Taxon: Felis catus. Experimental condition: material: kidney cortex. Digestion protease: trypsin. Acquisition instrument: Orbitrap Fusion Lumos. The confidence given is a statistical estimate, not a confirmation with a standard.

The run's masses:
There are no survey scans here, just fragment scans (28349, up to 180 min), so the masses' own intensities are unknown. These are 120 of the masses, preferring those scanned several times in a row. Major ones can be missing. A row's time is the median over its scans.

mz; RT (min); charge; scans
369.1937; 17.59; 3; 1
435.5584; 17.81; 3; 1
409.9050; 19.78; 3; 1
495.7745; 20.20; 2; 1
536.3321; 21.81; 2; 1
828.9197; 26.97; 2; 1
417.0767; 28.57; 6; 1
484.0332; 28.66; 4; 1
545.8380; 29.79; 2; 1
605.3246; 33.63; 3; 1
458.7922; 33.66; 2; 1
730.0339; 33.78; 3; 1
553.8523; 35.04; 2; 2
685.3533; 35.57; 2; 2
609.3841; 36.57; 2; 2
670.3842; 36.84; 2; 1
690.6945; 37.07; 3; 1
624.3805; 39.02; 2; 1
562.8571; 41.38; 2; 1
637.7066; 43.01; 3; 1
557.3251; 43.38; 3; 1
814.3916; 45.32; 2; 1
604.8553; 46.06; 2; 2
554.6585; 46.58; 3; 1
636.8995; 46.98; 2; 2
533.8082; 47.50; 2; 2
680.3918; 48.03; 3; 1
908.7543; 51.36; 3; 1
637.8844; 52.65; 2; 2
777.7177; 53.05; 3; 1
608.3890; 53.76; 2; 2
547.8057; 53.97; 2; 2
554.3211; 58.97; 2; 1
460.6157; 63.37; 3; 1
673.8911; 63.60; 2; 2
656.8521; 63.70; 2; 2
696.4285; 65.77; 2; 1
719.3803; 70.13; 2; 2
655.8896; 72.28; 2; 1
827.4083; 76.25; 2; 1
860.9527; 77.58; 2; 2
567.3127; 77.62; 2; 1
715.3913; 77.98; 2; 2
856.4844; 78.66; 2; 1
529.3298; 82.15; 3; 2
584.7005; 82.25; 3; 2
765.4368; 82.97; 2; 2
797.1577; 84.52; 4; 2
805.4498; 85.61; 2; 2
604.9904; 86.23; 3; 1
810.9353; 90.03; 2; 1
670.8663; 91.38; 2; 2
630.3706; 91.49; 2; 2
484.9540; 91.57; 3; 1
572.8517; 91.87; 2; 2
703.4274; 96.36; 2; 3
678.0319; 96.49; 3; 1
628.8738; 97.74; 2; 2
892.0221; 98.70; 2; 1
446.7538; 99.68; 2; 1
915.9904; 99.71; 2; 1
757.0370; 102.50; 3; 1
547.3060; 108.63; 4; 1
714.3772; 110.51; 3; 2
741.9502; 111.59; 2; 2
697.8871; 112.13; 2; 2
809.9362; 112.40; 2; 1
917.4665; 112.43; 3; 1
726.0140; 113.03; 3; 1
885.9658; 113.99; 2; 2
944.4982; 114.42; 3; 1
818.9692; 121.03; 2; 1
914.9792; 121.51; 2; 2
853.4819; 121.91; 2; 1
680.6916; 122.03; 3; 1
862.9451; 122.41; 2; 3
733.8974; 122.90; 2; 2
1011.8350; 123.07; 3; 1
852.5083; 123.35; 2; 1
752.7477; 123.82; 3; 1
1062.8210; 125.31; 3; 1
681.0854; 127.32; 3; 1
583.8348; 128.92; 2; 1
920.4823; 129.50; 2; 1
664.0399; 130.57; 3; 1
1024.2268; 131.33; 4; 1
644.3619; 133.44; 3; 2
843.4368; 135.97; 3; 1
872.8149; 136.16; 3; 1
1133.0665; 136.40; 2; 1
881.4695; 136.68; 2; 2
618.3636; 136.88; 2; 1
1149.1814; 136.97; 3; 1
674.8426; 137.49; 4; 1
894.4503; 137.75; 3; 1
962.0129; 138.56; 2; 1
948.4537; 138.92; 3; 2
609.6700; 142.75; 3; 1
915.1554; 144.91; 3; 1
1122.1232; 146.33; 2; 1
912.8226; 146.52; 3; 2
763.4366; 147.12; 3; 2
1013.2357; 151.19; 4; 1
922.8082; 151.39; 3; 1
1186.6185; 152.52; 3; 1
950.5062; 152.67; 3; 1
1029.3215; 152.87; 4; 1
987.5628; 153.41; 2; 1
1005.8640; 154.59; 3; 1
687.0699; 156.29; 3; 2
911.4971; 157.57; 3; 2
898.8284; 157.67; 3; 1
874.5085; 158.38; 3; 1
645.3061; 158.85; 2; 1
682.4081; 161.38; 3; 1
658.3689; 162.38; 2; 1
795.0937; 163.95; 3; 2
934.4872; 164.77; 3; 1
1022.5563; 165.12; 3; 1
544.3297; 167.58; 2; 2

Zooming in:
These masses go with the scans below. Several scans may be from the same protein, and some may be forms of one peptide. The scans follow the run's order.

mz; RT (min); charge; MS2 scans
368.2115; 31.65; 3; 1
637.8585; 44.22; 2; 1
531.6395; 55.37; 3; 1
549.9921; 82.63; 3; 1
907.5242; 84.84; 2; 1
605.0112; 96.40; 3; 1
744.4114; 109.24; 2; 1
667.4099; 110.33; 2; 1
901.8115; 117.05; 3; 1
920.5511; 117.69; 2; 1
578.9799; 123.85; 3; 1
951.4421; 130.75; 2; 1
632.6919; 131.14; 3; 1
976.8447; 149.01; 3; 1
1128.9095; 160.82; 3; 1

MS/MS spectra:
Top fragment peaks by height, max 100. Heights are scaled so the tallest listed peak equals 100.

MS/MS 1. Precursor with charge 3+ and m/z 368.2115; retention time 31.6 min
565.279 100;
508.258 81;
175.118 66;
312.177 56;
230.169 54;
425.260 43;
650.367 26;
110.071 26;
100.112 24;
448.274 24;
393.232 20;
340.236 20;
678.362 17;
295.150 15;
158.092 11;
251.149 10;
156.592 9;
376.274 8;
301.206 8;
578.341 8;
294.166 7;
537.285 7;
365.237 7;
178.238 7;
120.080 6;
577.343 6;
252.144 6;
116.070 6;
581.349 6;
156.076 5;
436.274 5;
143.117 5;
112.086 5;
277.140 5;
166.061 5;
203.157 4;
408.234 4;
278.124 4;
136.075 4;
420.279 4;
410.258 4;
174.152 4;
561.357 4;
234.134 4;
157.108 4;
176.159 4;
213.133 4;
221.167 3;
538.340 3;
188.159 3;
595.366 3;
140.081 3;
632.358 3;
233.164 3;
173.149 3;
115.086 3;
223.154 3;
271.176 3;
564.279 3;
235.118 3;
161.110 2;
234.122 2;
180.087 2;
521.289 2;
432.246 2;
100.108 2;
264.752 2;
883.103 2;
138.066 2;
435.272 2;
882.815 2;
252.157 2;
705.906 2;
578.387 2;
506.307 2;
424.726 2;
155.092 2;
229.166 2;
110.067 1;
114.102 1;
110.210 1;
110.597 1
Peak labels:
* 175.118 = y1 +R
* 312.177 = y2 +H
* 156.592 = y2++
* 425.260 = y3 +I
* 213.133 = y3++
* 538.340 = y4 +L
* 595.366 = y5 +G
* 393.232 = b1 +[TMT6plex]-Y
* 508.258 = b2 +N[Deamidated]
* 565.279 = b3 +G
* 678.362 = b4 +L
* 157.108 = y1-H2O
* 158.092 = y1-NH3
* 294.166 = y2-H2O
* 295.150 = y2-NH3
* 408.234 = y3-NH3
* 578.341 = y5-NH3
* 365.237 = a1
* 537.285 = a3
* 650.367 = a4
* 223.154 = internal-IH-CO
* 251.149 = internal-IH
* 110.071 = Imm-H
* 112.086 = Imm-R-NH3
* 136.075 = Imm-Y
* 230.169 = tag ion
Sequence: [TMT6plex]-YN[Deamidated]GLIHR, probability 99%

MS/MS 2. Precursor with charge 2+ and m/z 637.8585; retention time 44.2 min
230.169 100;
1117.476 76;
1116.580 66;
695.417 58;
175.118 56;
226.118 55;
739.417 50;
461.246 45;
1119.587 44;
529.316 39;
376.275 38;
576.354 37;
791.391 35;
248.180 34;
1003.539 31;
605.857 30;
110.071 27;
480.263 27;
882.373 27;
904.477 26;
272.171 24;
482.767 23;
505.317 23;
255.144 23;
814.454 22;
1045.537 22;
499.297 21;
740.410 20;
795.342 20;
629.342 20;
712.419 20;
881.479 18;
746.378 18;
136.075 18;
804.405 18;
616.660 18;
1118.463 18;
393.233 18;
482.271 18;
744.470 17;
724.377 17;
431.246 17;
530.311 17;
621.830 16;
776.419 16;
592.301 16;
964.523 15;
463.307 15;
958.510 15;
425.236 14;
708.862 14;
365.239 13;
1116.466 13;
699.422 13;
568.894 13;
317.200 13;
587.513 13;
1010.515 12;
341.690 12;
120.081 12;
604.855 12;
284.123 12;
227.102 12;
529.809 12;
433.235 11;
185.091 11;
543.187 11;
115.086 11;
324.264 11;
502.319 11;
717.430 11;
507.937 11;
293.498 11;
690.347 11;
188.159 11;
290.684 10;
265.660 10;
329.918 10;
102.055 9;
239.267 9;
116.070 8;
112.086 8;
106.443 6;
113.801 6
Peak labels:
* 175.118 = y1 +R
* 272.171 = y2 +P
* 958.510 = y8
* 317.200 = b1 +[TMT6plex]-S
* 431.246 = b2 +N
* 530.311 = b3 +V
* 690.347 = b4 +C[Carbamidomethyl]
* 791.391 = b5 +T
* 904.477 = b6 +L
* 1003.539 = b7 +V
* 255.144 = y2-NH3
* 502.319 = a3
* 629.342 = precursor-NH3++
* 112.086 = Imm-R-NH3
* 230.169 = tag ion
Sequence: [TMT6plex]-SNVC[Carbamidomethyl]TLVPR, probability 99%

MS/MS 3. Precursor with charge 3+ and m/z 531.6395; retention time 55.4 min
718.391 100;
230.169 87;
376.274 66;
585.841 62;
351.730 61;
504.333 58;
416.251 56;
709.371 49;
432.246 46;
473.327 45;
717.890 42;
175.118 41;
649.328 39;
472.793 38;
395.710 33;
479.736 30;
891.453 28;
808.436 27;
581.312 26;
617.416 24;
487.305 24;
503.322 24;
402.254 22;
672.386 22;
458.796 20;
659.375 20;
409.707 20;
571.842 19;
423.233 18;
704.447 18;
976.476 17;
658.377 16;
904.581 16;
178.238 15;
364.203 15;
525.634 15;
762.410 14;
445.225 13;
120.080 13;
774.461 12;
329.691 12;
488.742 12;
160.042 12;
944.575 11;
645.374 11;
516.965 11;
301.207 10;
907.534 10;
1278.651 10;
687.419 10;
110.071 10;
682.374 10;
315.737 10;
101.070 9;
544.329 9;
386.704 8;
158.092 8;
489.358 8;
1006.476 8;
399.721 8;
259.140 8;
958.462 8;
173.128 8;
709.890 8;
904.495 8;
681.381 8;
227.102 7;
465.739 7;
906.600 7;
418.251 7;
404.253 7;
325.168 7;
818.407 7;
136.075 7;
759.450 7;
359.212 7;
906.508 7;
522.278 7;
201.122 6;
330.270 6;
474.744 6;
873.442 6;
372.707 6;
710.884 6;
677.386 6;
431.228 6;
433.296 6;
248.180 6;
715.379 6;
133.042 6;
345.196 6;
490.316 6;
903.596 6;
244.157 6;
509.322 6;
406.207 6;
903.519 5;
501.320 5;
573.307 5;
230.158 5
Peak labels:
* 175.118 = y1 +R
* 423.233 = y3 +FT
* 649.328 = y5 +PE
* 325.168 = y5++
* 762.410 = y6 +I
* 891.453 = y7 +E
* 1006.476 = y8 +D
* 351.730 = b2++ +[TMT6plex]-K[TMT6plex]D
* 416.251 = b3++ +E
* 944.575 = b4 +I
* 472.793 = b4++
* 585.841 = b6++ +PE
* 659.375 = b7++ +F
* 158.092 = y1-NH3
* 259.140 = y2-NH3
* 406.207 = y3-NH3
* 372.707 = y6-H2O++
* 873.442 = y7-H2O
* 525.634 = precursor-H2O+++
* 120.080 = Imm-F
* 230.169 = tag ion
Sequence: [TMT6plex]-K[TMT6plex]DEIPEFTR, probability 99%

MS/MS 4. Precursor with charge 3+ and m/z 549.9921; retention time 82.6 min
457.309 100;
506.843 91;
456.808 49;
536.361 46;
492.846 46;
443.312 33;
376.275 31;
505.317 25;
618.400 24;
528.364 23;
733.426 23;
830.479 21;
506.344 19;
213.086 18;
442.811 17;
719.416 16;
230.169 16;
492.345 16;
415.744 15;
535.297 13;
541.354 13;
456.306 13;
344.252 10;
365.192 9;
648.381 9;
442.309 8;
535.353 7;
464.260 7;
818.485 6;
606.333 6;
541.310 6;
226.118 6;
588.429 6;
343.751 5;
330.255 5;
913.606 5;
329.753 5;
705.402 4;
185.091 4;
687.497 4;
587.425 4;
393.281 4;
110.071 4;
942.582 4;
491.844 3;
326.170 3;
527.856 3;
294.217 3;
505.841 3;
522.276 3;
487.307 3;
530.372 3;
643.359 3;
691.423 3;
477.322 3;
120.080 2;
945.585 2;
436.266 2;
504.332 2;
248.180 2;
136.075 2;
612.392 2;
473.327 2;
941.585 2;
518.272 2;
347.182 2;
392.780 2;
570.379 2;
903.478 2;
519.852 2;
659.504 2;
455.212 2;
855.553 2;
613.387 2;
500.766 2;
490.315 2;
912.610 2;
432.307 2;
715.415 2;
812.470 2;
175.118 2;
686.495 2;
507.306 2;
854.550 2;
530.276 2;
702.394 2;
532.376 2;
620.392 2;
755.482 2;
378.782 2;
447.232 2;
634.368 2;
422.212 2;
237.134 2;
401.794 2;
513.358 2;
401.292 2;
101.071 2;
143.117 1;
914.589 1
Peak labels:
* 376.275 = y1 +K[TMT6plex]
* 505.317 = y2 +E
* 618.400 = y3 +L
* 733.426 = y4 +D
* 830.479 = y5 +P
* 415.744 = y5++
* 365.192 = b3 +LNH
* 464.260 = b4 +V
* 535.297 = b5 +A
* 648.381 = b6 +I
* 719.416 = b7 +A
* 818.485 = b8 +V
* 487.307 = y2-H2O
* 715.415 = y4-H2O
* 812.470 = y5-H2O
* 347.182 = b3-H2O
* 447.232 = b4-NH3
* 518.272 = b5-NH3
* 702.394 = b7-NH3
* 436.266 = a4
* 691.423 = a7
* 326.170 = internal-PDL
* 422.212 = internal-NHVA
* 455.212 = internal-PDLE
* 110.071 = Imm-H
* 230.169 = tag ion
Sequence: LNHVAIAVPDLEK[TMT6plex], probability 99%

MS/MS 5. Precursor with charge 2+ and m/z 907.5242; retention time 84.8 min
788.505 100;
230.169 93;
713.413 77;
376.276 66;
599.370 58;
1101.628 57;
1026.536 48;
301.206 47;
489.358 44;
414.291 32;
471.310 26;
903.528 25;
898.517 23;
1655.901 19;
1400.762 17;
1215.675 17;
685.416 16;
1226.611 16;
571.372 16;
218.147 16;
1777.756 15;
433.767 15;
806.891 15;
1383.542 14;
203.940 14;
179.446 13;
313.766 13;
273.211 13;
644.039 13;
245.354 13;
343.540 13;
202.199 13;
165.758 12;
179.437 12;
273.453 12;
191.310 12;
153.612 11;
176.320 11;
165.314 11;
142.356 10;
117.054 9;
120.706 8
Peak labels:
* 1101.628 = y7
* 1215.675 = y8 +N
* 1400.762 = y10 +GQ
* 301.206 = b1 +[TMT6plex]-A
* 414.291 = b2 +L
* 471.310 = b3 +G
* 599.370 = b4 +Q
* 713.413 = b5 +N
* 273.211 = a1
* 571.372 = a4
* 685.416 = a5
* 898.517 = precursor-H2O++
* 230.169 = tag ion
Sequence: [TMT6plex]-ALGQNK[TMT6plex]SHTPFR, probability 90%

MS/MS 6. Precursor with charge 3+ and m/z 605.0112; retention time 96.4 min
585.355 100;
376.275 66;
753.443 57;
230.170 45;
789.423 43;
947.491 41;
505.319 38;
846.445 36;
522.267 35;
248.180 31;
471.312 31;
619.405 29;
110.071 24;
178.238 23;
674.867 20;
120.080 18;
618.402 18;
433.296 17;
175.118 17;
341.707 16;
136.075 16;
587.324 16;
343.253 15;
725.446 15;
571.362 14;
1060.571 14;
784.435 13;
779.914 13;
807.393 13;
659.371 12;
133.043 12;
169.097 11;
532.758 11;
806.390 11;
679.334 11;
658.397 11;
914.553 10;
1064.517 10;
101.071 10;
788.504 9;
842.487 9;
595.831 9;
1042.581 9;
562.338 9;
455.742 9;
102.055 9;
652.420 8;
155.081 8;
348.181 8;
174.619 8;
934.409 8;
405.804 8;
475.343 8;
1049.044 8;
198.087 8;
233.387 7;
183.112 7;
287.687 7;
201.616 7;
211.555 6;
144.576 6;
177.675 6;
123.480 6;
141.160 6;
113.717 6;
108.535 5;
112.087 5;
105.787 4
Peak labels:
* 175.118 = y1 +R
* 522.267 = y4 +PYS
* 789.423 = y7 +PAV
* 846.445 = y8 +G
* 947.491 = y9 +T
* 1060.571 = y10 +I
* 343.253 = b1 +[TMT6plex]-L
* 471.312 = b2 +Q
* 585.355 = b3 +N
* 753.443 = b5 +PA
* 725.446 = a5
* 101.071 = Imm-Q
* 112.087 = Imm-R-NH3
* 136.075 = Imm-Y
* 230.170 = tag ion
Sequence: [TMT6plex]-LQNPAITGPAVPYSR, probability 99%

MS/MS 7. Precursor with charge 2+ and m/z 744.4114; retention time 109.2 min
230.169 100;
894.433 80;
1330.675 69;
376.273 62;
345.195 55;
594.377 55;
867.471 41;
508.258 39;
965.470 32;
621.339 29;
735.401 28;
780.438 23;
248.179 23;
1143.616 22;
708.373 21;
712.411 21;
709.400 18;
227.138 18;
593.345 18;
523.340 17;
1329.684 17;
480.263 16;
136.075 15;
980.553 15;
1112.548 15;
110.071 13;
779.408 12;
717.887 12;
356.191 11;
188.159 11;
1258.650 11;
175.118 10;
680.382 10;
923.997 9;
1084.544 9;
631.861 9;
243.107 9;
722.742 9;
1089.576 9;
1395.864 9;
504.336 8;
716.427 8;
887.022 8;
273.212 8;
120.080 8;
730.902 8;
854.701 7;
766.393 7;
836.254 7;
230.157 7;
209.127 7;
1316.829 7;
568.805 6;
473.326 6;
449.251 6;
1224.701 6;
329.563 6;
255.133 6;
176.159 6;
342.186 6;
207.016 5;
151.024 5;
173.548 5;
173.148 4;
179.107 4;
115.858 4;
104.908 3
Peak labels:
* 376.273 = y1 +K[TMT6plex]
* 523.340 = y2 +F
* 594.377 = y3 +A
* 709.400 = y4 +D
* 780.438 = y5 +A
* 867.471 = y6 +S
* 980.553 = y7 +L
* 1143.616 = y8 +Y
* 345.195 = b1 +[TMT6plex]-D
* 508.258 = b2 +Y
* 621.339 = b3 +L
* 708.373 = b4 +S
* 779.408 = b5 +A
* 894.433 = b6 +D
* 965.470 = b7 +A
* 1112.548 = b8 +F
* 480.263 = a2
* 593.345 = a3
* 1084.544 = a8
* 735.401 = precursor-H2O++
* 120.080 = Imm-F
* 136.075 = Imm-Y
* 230.169 = tag ion
Sequence: [TMT6plex]-DYLSADAFK[TMT6plex], probability 99%

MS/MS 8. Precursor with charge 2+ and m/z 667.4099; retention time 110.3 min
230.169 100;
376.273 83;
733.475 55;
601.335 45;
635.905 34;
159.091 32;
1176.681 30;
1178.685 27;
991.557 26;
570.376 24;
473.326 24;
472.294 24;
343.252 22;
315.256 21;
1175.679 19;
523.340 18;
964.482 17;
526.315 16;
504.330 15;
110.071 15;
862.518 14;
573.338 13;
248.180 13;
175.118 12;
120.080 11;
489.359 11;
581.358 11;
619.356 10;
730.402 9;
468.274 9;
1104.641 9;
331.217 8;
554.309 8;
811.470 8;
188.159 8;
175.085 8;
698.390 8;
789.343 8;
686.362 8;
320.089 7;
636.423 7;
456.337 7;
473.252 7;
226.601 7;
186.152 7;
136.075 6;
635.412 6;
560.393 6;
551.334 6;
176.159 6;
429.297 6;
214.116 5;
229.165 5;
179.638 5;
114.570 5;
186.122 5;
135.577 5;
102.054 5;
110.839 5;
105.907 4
Peak labels:
* 376.273 = y1 +K[TMT6plex]
* 523.340 = y2 +F
* 636.423 = y3 +L
* 733.475 = y4 +P
* 862.518 = y5 +E
* 991.557 = y6 +E
* 343.252 = b1 +[TMT6plex]-I
* 472.294 = b2 +E
* 601.335 = b3 +E
* 698.390 = b4 +P
* 811.470 = b5 +L
* 315.256 = a1
* 573.338 = a3
* 102.054 = Imm-E
* 120.080 = Imm-F
* 230.169 = tag ion
Sequence: [TMT6plex]-IEEPLFK[TMT6plex], probability 99%

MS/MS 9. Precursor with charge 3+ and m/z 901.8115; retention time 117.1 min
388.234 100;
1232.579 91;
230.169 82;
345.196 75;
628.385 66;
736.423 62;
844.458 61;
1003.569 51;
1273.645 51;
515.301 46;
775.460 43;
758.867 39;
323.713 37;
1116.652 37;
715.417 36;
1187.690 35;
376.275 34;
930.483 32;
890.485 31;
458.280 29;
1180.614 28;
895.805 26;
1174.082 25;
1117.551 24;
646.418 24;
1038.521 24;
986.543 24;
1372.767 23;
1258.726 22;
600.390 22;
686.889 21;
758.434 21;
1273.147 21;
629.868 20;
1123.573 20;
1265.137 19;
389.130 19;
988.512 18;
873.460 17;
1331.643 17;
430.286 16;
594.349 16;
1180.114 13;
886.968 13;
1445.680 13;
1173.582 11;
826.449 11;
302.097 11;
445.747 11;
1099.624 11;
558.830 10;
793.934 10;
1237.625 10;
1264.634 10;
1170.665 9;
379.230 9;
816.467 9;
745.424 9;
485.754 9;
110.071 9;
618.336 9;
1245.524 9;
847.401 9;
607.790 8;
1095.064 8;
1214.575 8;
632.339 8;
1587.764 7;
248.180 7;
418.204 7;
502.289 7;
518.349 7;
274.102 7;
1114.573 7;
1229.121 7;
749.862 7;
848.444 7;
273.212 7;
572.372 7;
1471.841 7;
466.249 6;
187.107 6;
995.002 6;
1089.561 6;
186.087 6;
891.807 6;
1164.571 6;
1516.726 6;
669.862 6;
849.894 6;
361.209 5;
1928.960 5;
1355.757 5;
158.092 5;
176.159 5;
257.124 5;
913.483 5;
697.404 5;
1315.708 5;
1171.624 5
Peak labels:
* 376.275 = y1 +K[TMT6plex]
* 646.418 = y4 +GGR
* 323.713 = y4++
* 775.460 = y5 +E
* 388.234 = y5++
* 890.485 = y6 +D
* 445.747 = y6++
* 1003.569 = y7 +L
* 502.289 = y7++
* 1116.652 = y8 +I
* 558.830 = y8++
* 1187.690 = y9 +A
* 594.349 = y9++
* 1258.726 = y10 +A
* 629.868 = y10++
* 1372.767 = y11 +N
* 686.889 = y11++
* 1471.841 = y12 +V
* 736.423 = y12++
* 793.934 = y13++ +D
* 886.968 = y15++ +GE
* 930.483 = y16++ +S
* 995.002 = y17++ +E
* 1038.521 = y18++ +S
* 1095.064 = y19++ +L
* 1123.573 = y20++ +G
* 1180.114 = y21++ +L
* 345.196 = b1 +[TMT6plex]-D
* 458.280 = b2 +L
* 515.301 = b3 +G
* 628.385 = b4 +L
* 715.417 = b5 +S
* 844.458 = b6 +E
* 988.512 = b8 +SG
* 1117.551 = b9 +E
* 1232.579 = b10 +D
* 1331.643 = b11 +V
* 1445.680 = b12 +N
* 1516.726 = b13 +A
* 1587.764 = b14 +A
* 1928.960 = b17 +ILD
* 1164.571 = b21++
* 572.372 = y3-NH3
* 758.434 = y5-NH3
* 379.230 = y5-H2O++
* 873.460 = y6-NH3
* 986.543 = y7-NH3
* 1099.624 = y8-NH3
* 1170.665 = y9-NH3
* 1114.573 = y20-H2O++
* 697.404 = b5-H2O
* 826.449 = b6-H2O
* 913.483 = b7-H2O
* 1214.575 = b10-H2O
* 430.286 = a2
* 600.390 = a4
* 816.467 = a6
* 1089.561 = a9
* 895.805 = precursor-H2O+++
* 158.092 = internal-NA-CO
* 186.087 = internal-NA
* 257.124 = internal-NAA
* 274.102 = internal-ESG
* 302.097 = internal-GED
* 389.130 = internal-SGED
* 230.169 = tag ion
* 1180.614 = y21++ 13C
Sequence: [TMT6plex]-DLGLSESGEDVNAAILDEGGRK[TMT6plex], probability 99%

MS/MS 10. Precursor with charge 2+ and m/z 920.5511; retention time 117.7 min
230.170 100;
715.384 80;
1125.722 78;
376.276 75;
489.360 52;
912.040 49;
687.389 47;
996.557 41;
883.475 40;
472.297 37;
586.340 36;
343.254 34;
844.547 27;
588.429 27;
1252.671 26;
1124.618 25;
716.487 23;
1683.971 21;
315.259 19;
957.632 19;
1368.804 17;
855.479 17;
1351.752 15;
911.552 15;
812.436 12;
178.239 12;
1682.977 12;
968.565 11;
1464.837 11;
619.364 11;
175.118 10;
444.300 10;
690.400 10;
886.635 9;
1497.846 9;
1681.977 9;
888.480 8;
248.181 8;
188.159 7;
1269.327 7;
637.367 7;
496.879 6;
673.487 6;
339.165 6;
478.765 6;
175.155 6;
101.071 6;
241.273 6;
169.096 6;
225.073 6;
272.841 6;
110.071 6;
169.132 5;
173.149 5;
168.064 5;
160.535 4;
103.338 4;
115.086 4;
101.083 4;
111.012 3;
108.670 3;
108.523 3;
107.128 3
Peak labels:
* 376.276 = y1 +K[TMT6plex]
* 489.360 = y2 +L
* 588.429 = y3 +V
* 716.487 = y4 +Q
* 844.547 = y5 +Q
* 957.632 = y6 +I
* 1125.722 = y8 +PA
* 1368.804 = y10 +NE
* 1497.846 = y11 +E
* 343.254 = b1 +[TMT6plex]-L
* 472.297 = b2 +E
* 586.340 = b3 +N
* 715.384 = b4 +E
* 812.436 = b5 +P
* 883.475 = b6 +A
* 996.557 = b7 +I
* 1124.618 = b8 +Q
* 1252.671 = b9 +Q
* 1351.752 = b10 +V
* 1464.837 = b11 +L
* 315.259 = a1
* 444.300 = a2
* 687.389 = a4
* 855.479 = a6
* 968.565 = a7
* 911.552 = precursor-H2O++
* 912.040 = precursor-NH3++
* 169.096 = internal-PA
* 637.367 = internal-PAIQQV
* 101.071 = Imm-Q
* 230.170 = tag ion
Sequence: [TMT6plex]-LENEPAIQQVLK[TMT6plex], probability 99%

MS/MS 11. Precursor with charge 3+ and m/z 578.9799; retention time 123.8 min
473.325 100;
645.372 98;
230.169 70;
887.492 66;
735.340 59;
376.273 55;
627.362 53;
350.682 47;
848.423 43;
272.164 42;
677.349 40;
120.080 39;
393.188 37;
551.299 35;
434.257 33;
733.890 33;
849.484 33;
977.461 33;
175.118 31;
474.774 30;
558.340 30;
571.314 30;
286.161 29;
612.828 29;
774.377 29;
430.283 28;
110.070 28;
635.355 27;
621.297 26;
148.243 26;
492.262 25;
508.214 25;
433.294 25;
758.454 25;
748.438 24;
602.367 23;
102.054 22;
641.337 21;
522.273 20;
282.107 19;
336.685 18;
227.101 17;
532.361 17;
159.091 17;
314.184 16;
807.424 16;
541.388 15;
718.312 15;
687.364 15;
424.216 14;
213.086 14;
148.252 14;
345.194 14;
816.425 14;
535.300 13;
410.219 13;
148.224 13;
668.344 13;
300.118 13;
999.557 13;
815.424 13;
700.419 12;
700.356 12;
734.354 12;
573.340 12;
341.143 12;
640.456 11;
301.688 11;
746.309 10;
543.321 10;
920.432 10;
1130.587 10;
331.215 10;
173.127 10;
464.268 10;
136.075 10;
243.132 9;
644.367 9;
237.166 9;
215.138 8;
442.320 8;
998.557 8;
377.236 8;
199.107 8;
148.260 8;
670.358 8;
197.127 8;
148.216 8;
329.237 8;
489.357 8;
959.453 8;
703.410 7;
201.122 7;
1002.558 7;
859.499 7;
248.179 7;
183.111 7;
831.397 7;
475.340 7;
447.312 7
Peak labels:
* 175.118 = y1 +R
* 393.188 = y3 +SM
* 508.214 = y4 +D
* 621.297 = y5 +L
* 735.340 = y6 +N
* 848.423 = y7 +I
* 977.461 = y8 +E
* 331.215 = b1 +[TMT6plex]-T
* 430.283 = b2 +V
* 558.340 = b3 +Q
* 645.372 = b4 +S
* 758.454 = b5 +L
* 887.492 = b6 +E
* 718.312 = y6-NH3
* 831.397 = y7-NH3
* 959.453 = y8-H2O
* 627.362 = b4-H2O
* 859.499 = a6
* 102.054 = Imm-E
* 230.169 = tag ion
Sequence: [TMT6plex]-TVQSLEINLDSMR, probability 99%

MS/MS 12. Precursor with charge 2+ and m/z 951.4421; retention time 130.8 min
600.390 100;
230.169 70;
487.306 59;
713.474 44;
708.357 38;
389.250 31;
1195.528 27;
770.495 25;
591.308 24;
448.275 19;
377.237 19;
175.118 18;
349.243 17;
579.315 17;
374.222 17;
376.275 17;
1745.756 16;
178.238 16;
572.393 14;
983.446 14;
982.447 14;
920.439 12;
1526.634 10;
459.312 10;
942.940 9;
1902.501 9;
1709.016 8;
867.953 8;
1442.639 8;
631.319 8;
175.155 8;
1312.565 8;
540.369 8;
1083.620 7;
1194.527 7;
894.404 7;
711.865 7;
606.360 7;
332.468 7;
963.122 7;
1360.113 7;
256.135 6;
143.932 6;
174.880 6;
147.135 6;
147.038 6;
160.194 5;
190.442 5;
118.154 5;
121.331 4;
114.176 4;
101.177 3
Peak labels:
* 175.118 = y1 +R
* 389.250 = y3 +TL
* 591.308 = y5 +SD
* 982.447 = y8 +EFD
* 1194.527 = y10 +PD
* 377.237 = b1 +[TMT6plex]-F
* 448.275 = b2 +A
* 579.315 = b3 +M
* 708.357 = b4 +E
* 920.439 = b6 +PD
* 349.243 = a1
* 230.169 = tag ion
* 983.446 = y8 13C
Sequence: [TMT6plex]-FAMEPDEFDSDTLR, probability 99%

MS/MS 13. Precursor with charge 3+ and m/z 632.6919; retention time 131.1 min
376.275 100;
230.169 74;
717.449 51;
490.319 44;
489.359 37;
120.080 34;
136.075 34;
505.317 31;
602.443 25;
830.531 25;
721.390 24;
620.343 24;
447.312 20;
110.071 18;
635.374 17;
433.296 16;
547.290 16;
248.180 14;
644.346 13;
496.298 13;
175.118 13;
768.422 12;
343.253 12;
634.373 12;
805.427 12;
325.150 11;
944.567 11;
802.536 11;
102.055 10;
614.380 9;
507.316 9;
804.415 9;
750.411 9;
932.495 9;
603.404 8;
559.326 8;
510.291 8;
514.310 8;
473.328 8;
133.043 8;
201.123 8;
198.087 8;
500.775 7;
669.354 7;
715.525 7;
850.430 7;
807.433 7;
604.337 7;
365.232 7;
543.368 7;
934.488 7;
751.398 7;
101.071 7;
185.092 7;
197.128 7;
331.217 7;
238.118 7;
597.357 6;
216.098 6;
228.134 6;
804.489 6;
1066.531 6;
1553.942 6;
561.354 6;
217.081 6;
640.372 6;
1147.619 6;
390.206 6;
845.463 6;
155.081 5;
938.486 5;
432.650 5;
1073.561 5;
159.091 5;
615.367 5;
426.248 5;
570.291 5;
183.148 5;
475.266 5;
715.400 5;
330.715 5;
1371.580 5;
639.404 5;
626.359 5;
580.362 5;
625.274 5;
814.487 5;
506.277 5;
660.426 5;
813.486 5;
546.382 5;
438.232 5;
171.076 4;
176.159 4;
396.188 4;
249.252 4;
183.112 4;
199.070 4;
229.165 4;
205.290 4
Peak labels: none
Sequence: unknown

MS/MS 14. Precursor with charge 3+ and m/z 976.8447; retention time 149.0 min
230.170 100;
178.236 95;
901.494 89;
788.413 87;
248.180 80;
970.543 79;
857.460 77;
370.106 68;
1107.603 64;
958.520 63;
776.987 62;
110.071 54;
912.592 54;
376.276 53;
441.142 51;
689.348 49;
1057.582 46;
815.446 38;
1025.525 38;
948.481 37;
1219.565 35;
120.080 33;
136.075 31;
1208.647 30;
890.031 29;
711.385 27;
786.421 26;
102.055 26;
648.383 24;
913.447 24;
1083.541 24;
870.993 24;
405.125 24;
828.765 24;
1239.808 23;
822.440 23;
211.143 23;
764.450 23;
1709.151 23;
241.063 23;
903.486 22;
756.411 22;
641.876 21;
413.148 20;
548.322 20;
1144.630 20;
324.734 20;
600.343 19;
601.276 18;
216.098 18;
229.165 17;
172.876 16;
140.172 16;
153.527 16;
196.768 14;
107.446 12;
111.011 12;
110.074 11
Peak labels:
* 600.343 = y5
* 786.421 = y6 +W
* 857.460 = y7 +A
* 970.543 = y8 +L
* 1107.603 = y9 +H
* 1208.647 = y10 +T
* 689.348 = b4
* 788.413 = b5 +V
* 901.494 = b6 +L
* 958.520 = b7 +G
* 1057.582 = b8 +V
* 1144.630 = b9 +S
* 102.055 = Imm-E
* 110.071 = Imm-H
* 120.080 = Imm-F
* 230.170 = tag ion
Sequence: [TMT6plex]-LGC[Carbamidomethyl]EVLGVSVDSQFTHLAWINTPR, probability 99%

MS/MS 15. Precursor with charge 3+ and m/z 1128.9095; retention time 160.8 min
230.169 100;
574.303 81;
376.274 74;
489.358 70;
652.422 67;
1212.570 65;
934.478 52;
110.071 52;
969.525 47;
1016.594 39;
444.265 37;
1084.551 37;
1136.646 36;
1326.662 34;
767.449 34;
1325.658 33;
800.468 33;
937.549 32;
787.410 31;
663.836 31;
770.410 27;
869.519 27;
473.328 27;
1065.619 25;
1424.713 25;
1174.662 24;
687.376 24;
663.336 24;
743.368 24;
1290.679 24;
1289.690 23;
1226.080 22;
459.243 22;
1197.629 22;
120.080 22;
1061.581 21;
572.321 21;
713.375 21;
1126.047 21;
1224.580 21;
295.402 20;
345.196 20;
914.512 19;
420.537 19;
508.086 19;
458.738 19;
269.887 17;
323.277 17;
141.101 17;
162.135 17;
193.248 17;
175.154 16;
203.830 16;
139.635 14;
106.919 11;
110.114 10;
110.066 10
Peak labels:
* 376.274 = y1 +K[TMT6plex]
* 489.358 = y2 +I
* 652.422 = y3 +Y
* 767.449 = y4 +D
* 937.549 = y6 +AV
* 1065.619 = y7 +Q
* 1136.646 = y8 +A
* 345.196 = b1 +[TMT6plex]-D
* 444.265 = b2 +V
* 572.321 = b3 +Q
* 787.410 = b5 +NT
* 934.478 = b6 +F
* 1212.570 = b8 +YD
* 1325.658 = b9 +I
* 1424.713 = b10 +V
* 1224.580 = b20++
* 110.071 = Imm-H
* 120.080 = Imm-F
* 230.169 = tag ion
* 1326.662 = b9 13C
Sequence: [TMT6plex]-DVQNTFYDIVAEVGAMEHAQAVDYIK[TMT6plex], probability 99%

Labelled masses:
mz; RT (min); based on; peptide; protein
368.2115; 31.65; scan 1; [TMT6plex]-YN[Deamidated]GLIHR; RPL28
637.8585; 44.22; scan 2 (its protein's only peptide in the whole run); [TMT6plex]-SNVC[Carbamidomethyl]TLVPR; ELANE (rests on one peptide)
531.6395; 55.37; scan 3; [TMT6plex]-K[TMT6plex]DEIPEFTR; POR
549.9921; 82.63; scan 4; LNHVAIAVPDLEK[TMT6plex]; MCEE
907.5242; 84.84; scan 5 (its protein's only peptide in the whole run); [TMT6plex]-ALGQNK[TMT6plex]SHTPFR; KIF2B (rests on one peptide)
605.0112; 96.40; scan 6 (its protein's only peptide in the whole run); [TMT6plex]-LQNPAITGPAVPYSR; NEDD4L (rests on one peptide)
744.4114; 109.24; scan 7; [TMT6plex]-DYLSADAFK[TMT6plex]; ERAP1
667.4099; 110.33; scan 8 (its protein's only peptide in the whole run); [TMT6plex]-IEEPLFK[TMT6plex]; PPP2R5A (rests on one peptide)
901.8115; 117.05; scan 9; [TMT6plex]-DLGLSESGEDVNAAILDEGGRK[TMT6plex]; PDIA4
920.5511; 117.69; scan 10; [TMT6plex]-LENEPAIQQVLK[TMT6plex]; ACOX2
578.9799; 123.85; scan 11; [TMT6plex]-TVQSLEINLDSMR; KRT18
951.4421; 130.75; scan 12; [TMT6plex]-FAMEPDEFDSDTLR; PDIA4
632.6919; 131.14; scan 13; unlabelled; -
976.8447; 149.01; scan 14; [TMT6plex]-LGC[Carbamidomethyl]EVLGVSVDSQFTHLAWINTPR; PRDX2
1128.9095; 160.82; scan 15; [TMT6plex]-DVQNTFYDIVAEVGAMEHAQAVDYIK[TMT6plex]; POR

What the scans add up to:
- Scans 3 and 15: 2 peptides of NADPH--cytochrome P450 reductase (POR, A0ABI7WFQ3). These scans cover residues 115-123 and 706-731 of its 745 residues.
- Scans 9 and 12: 2 peptides of Protein disulfide-isomerase (PDIA4, A0ABI8A4T8). These scans cover residues 614-649 of its 795 residues.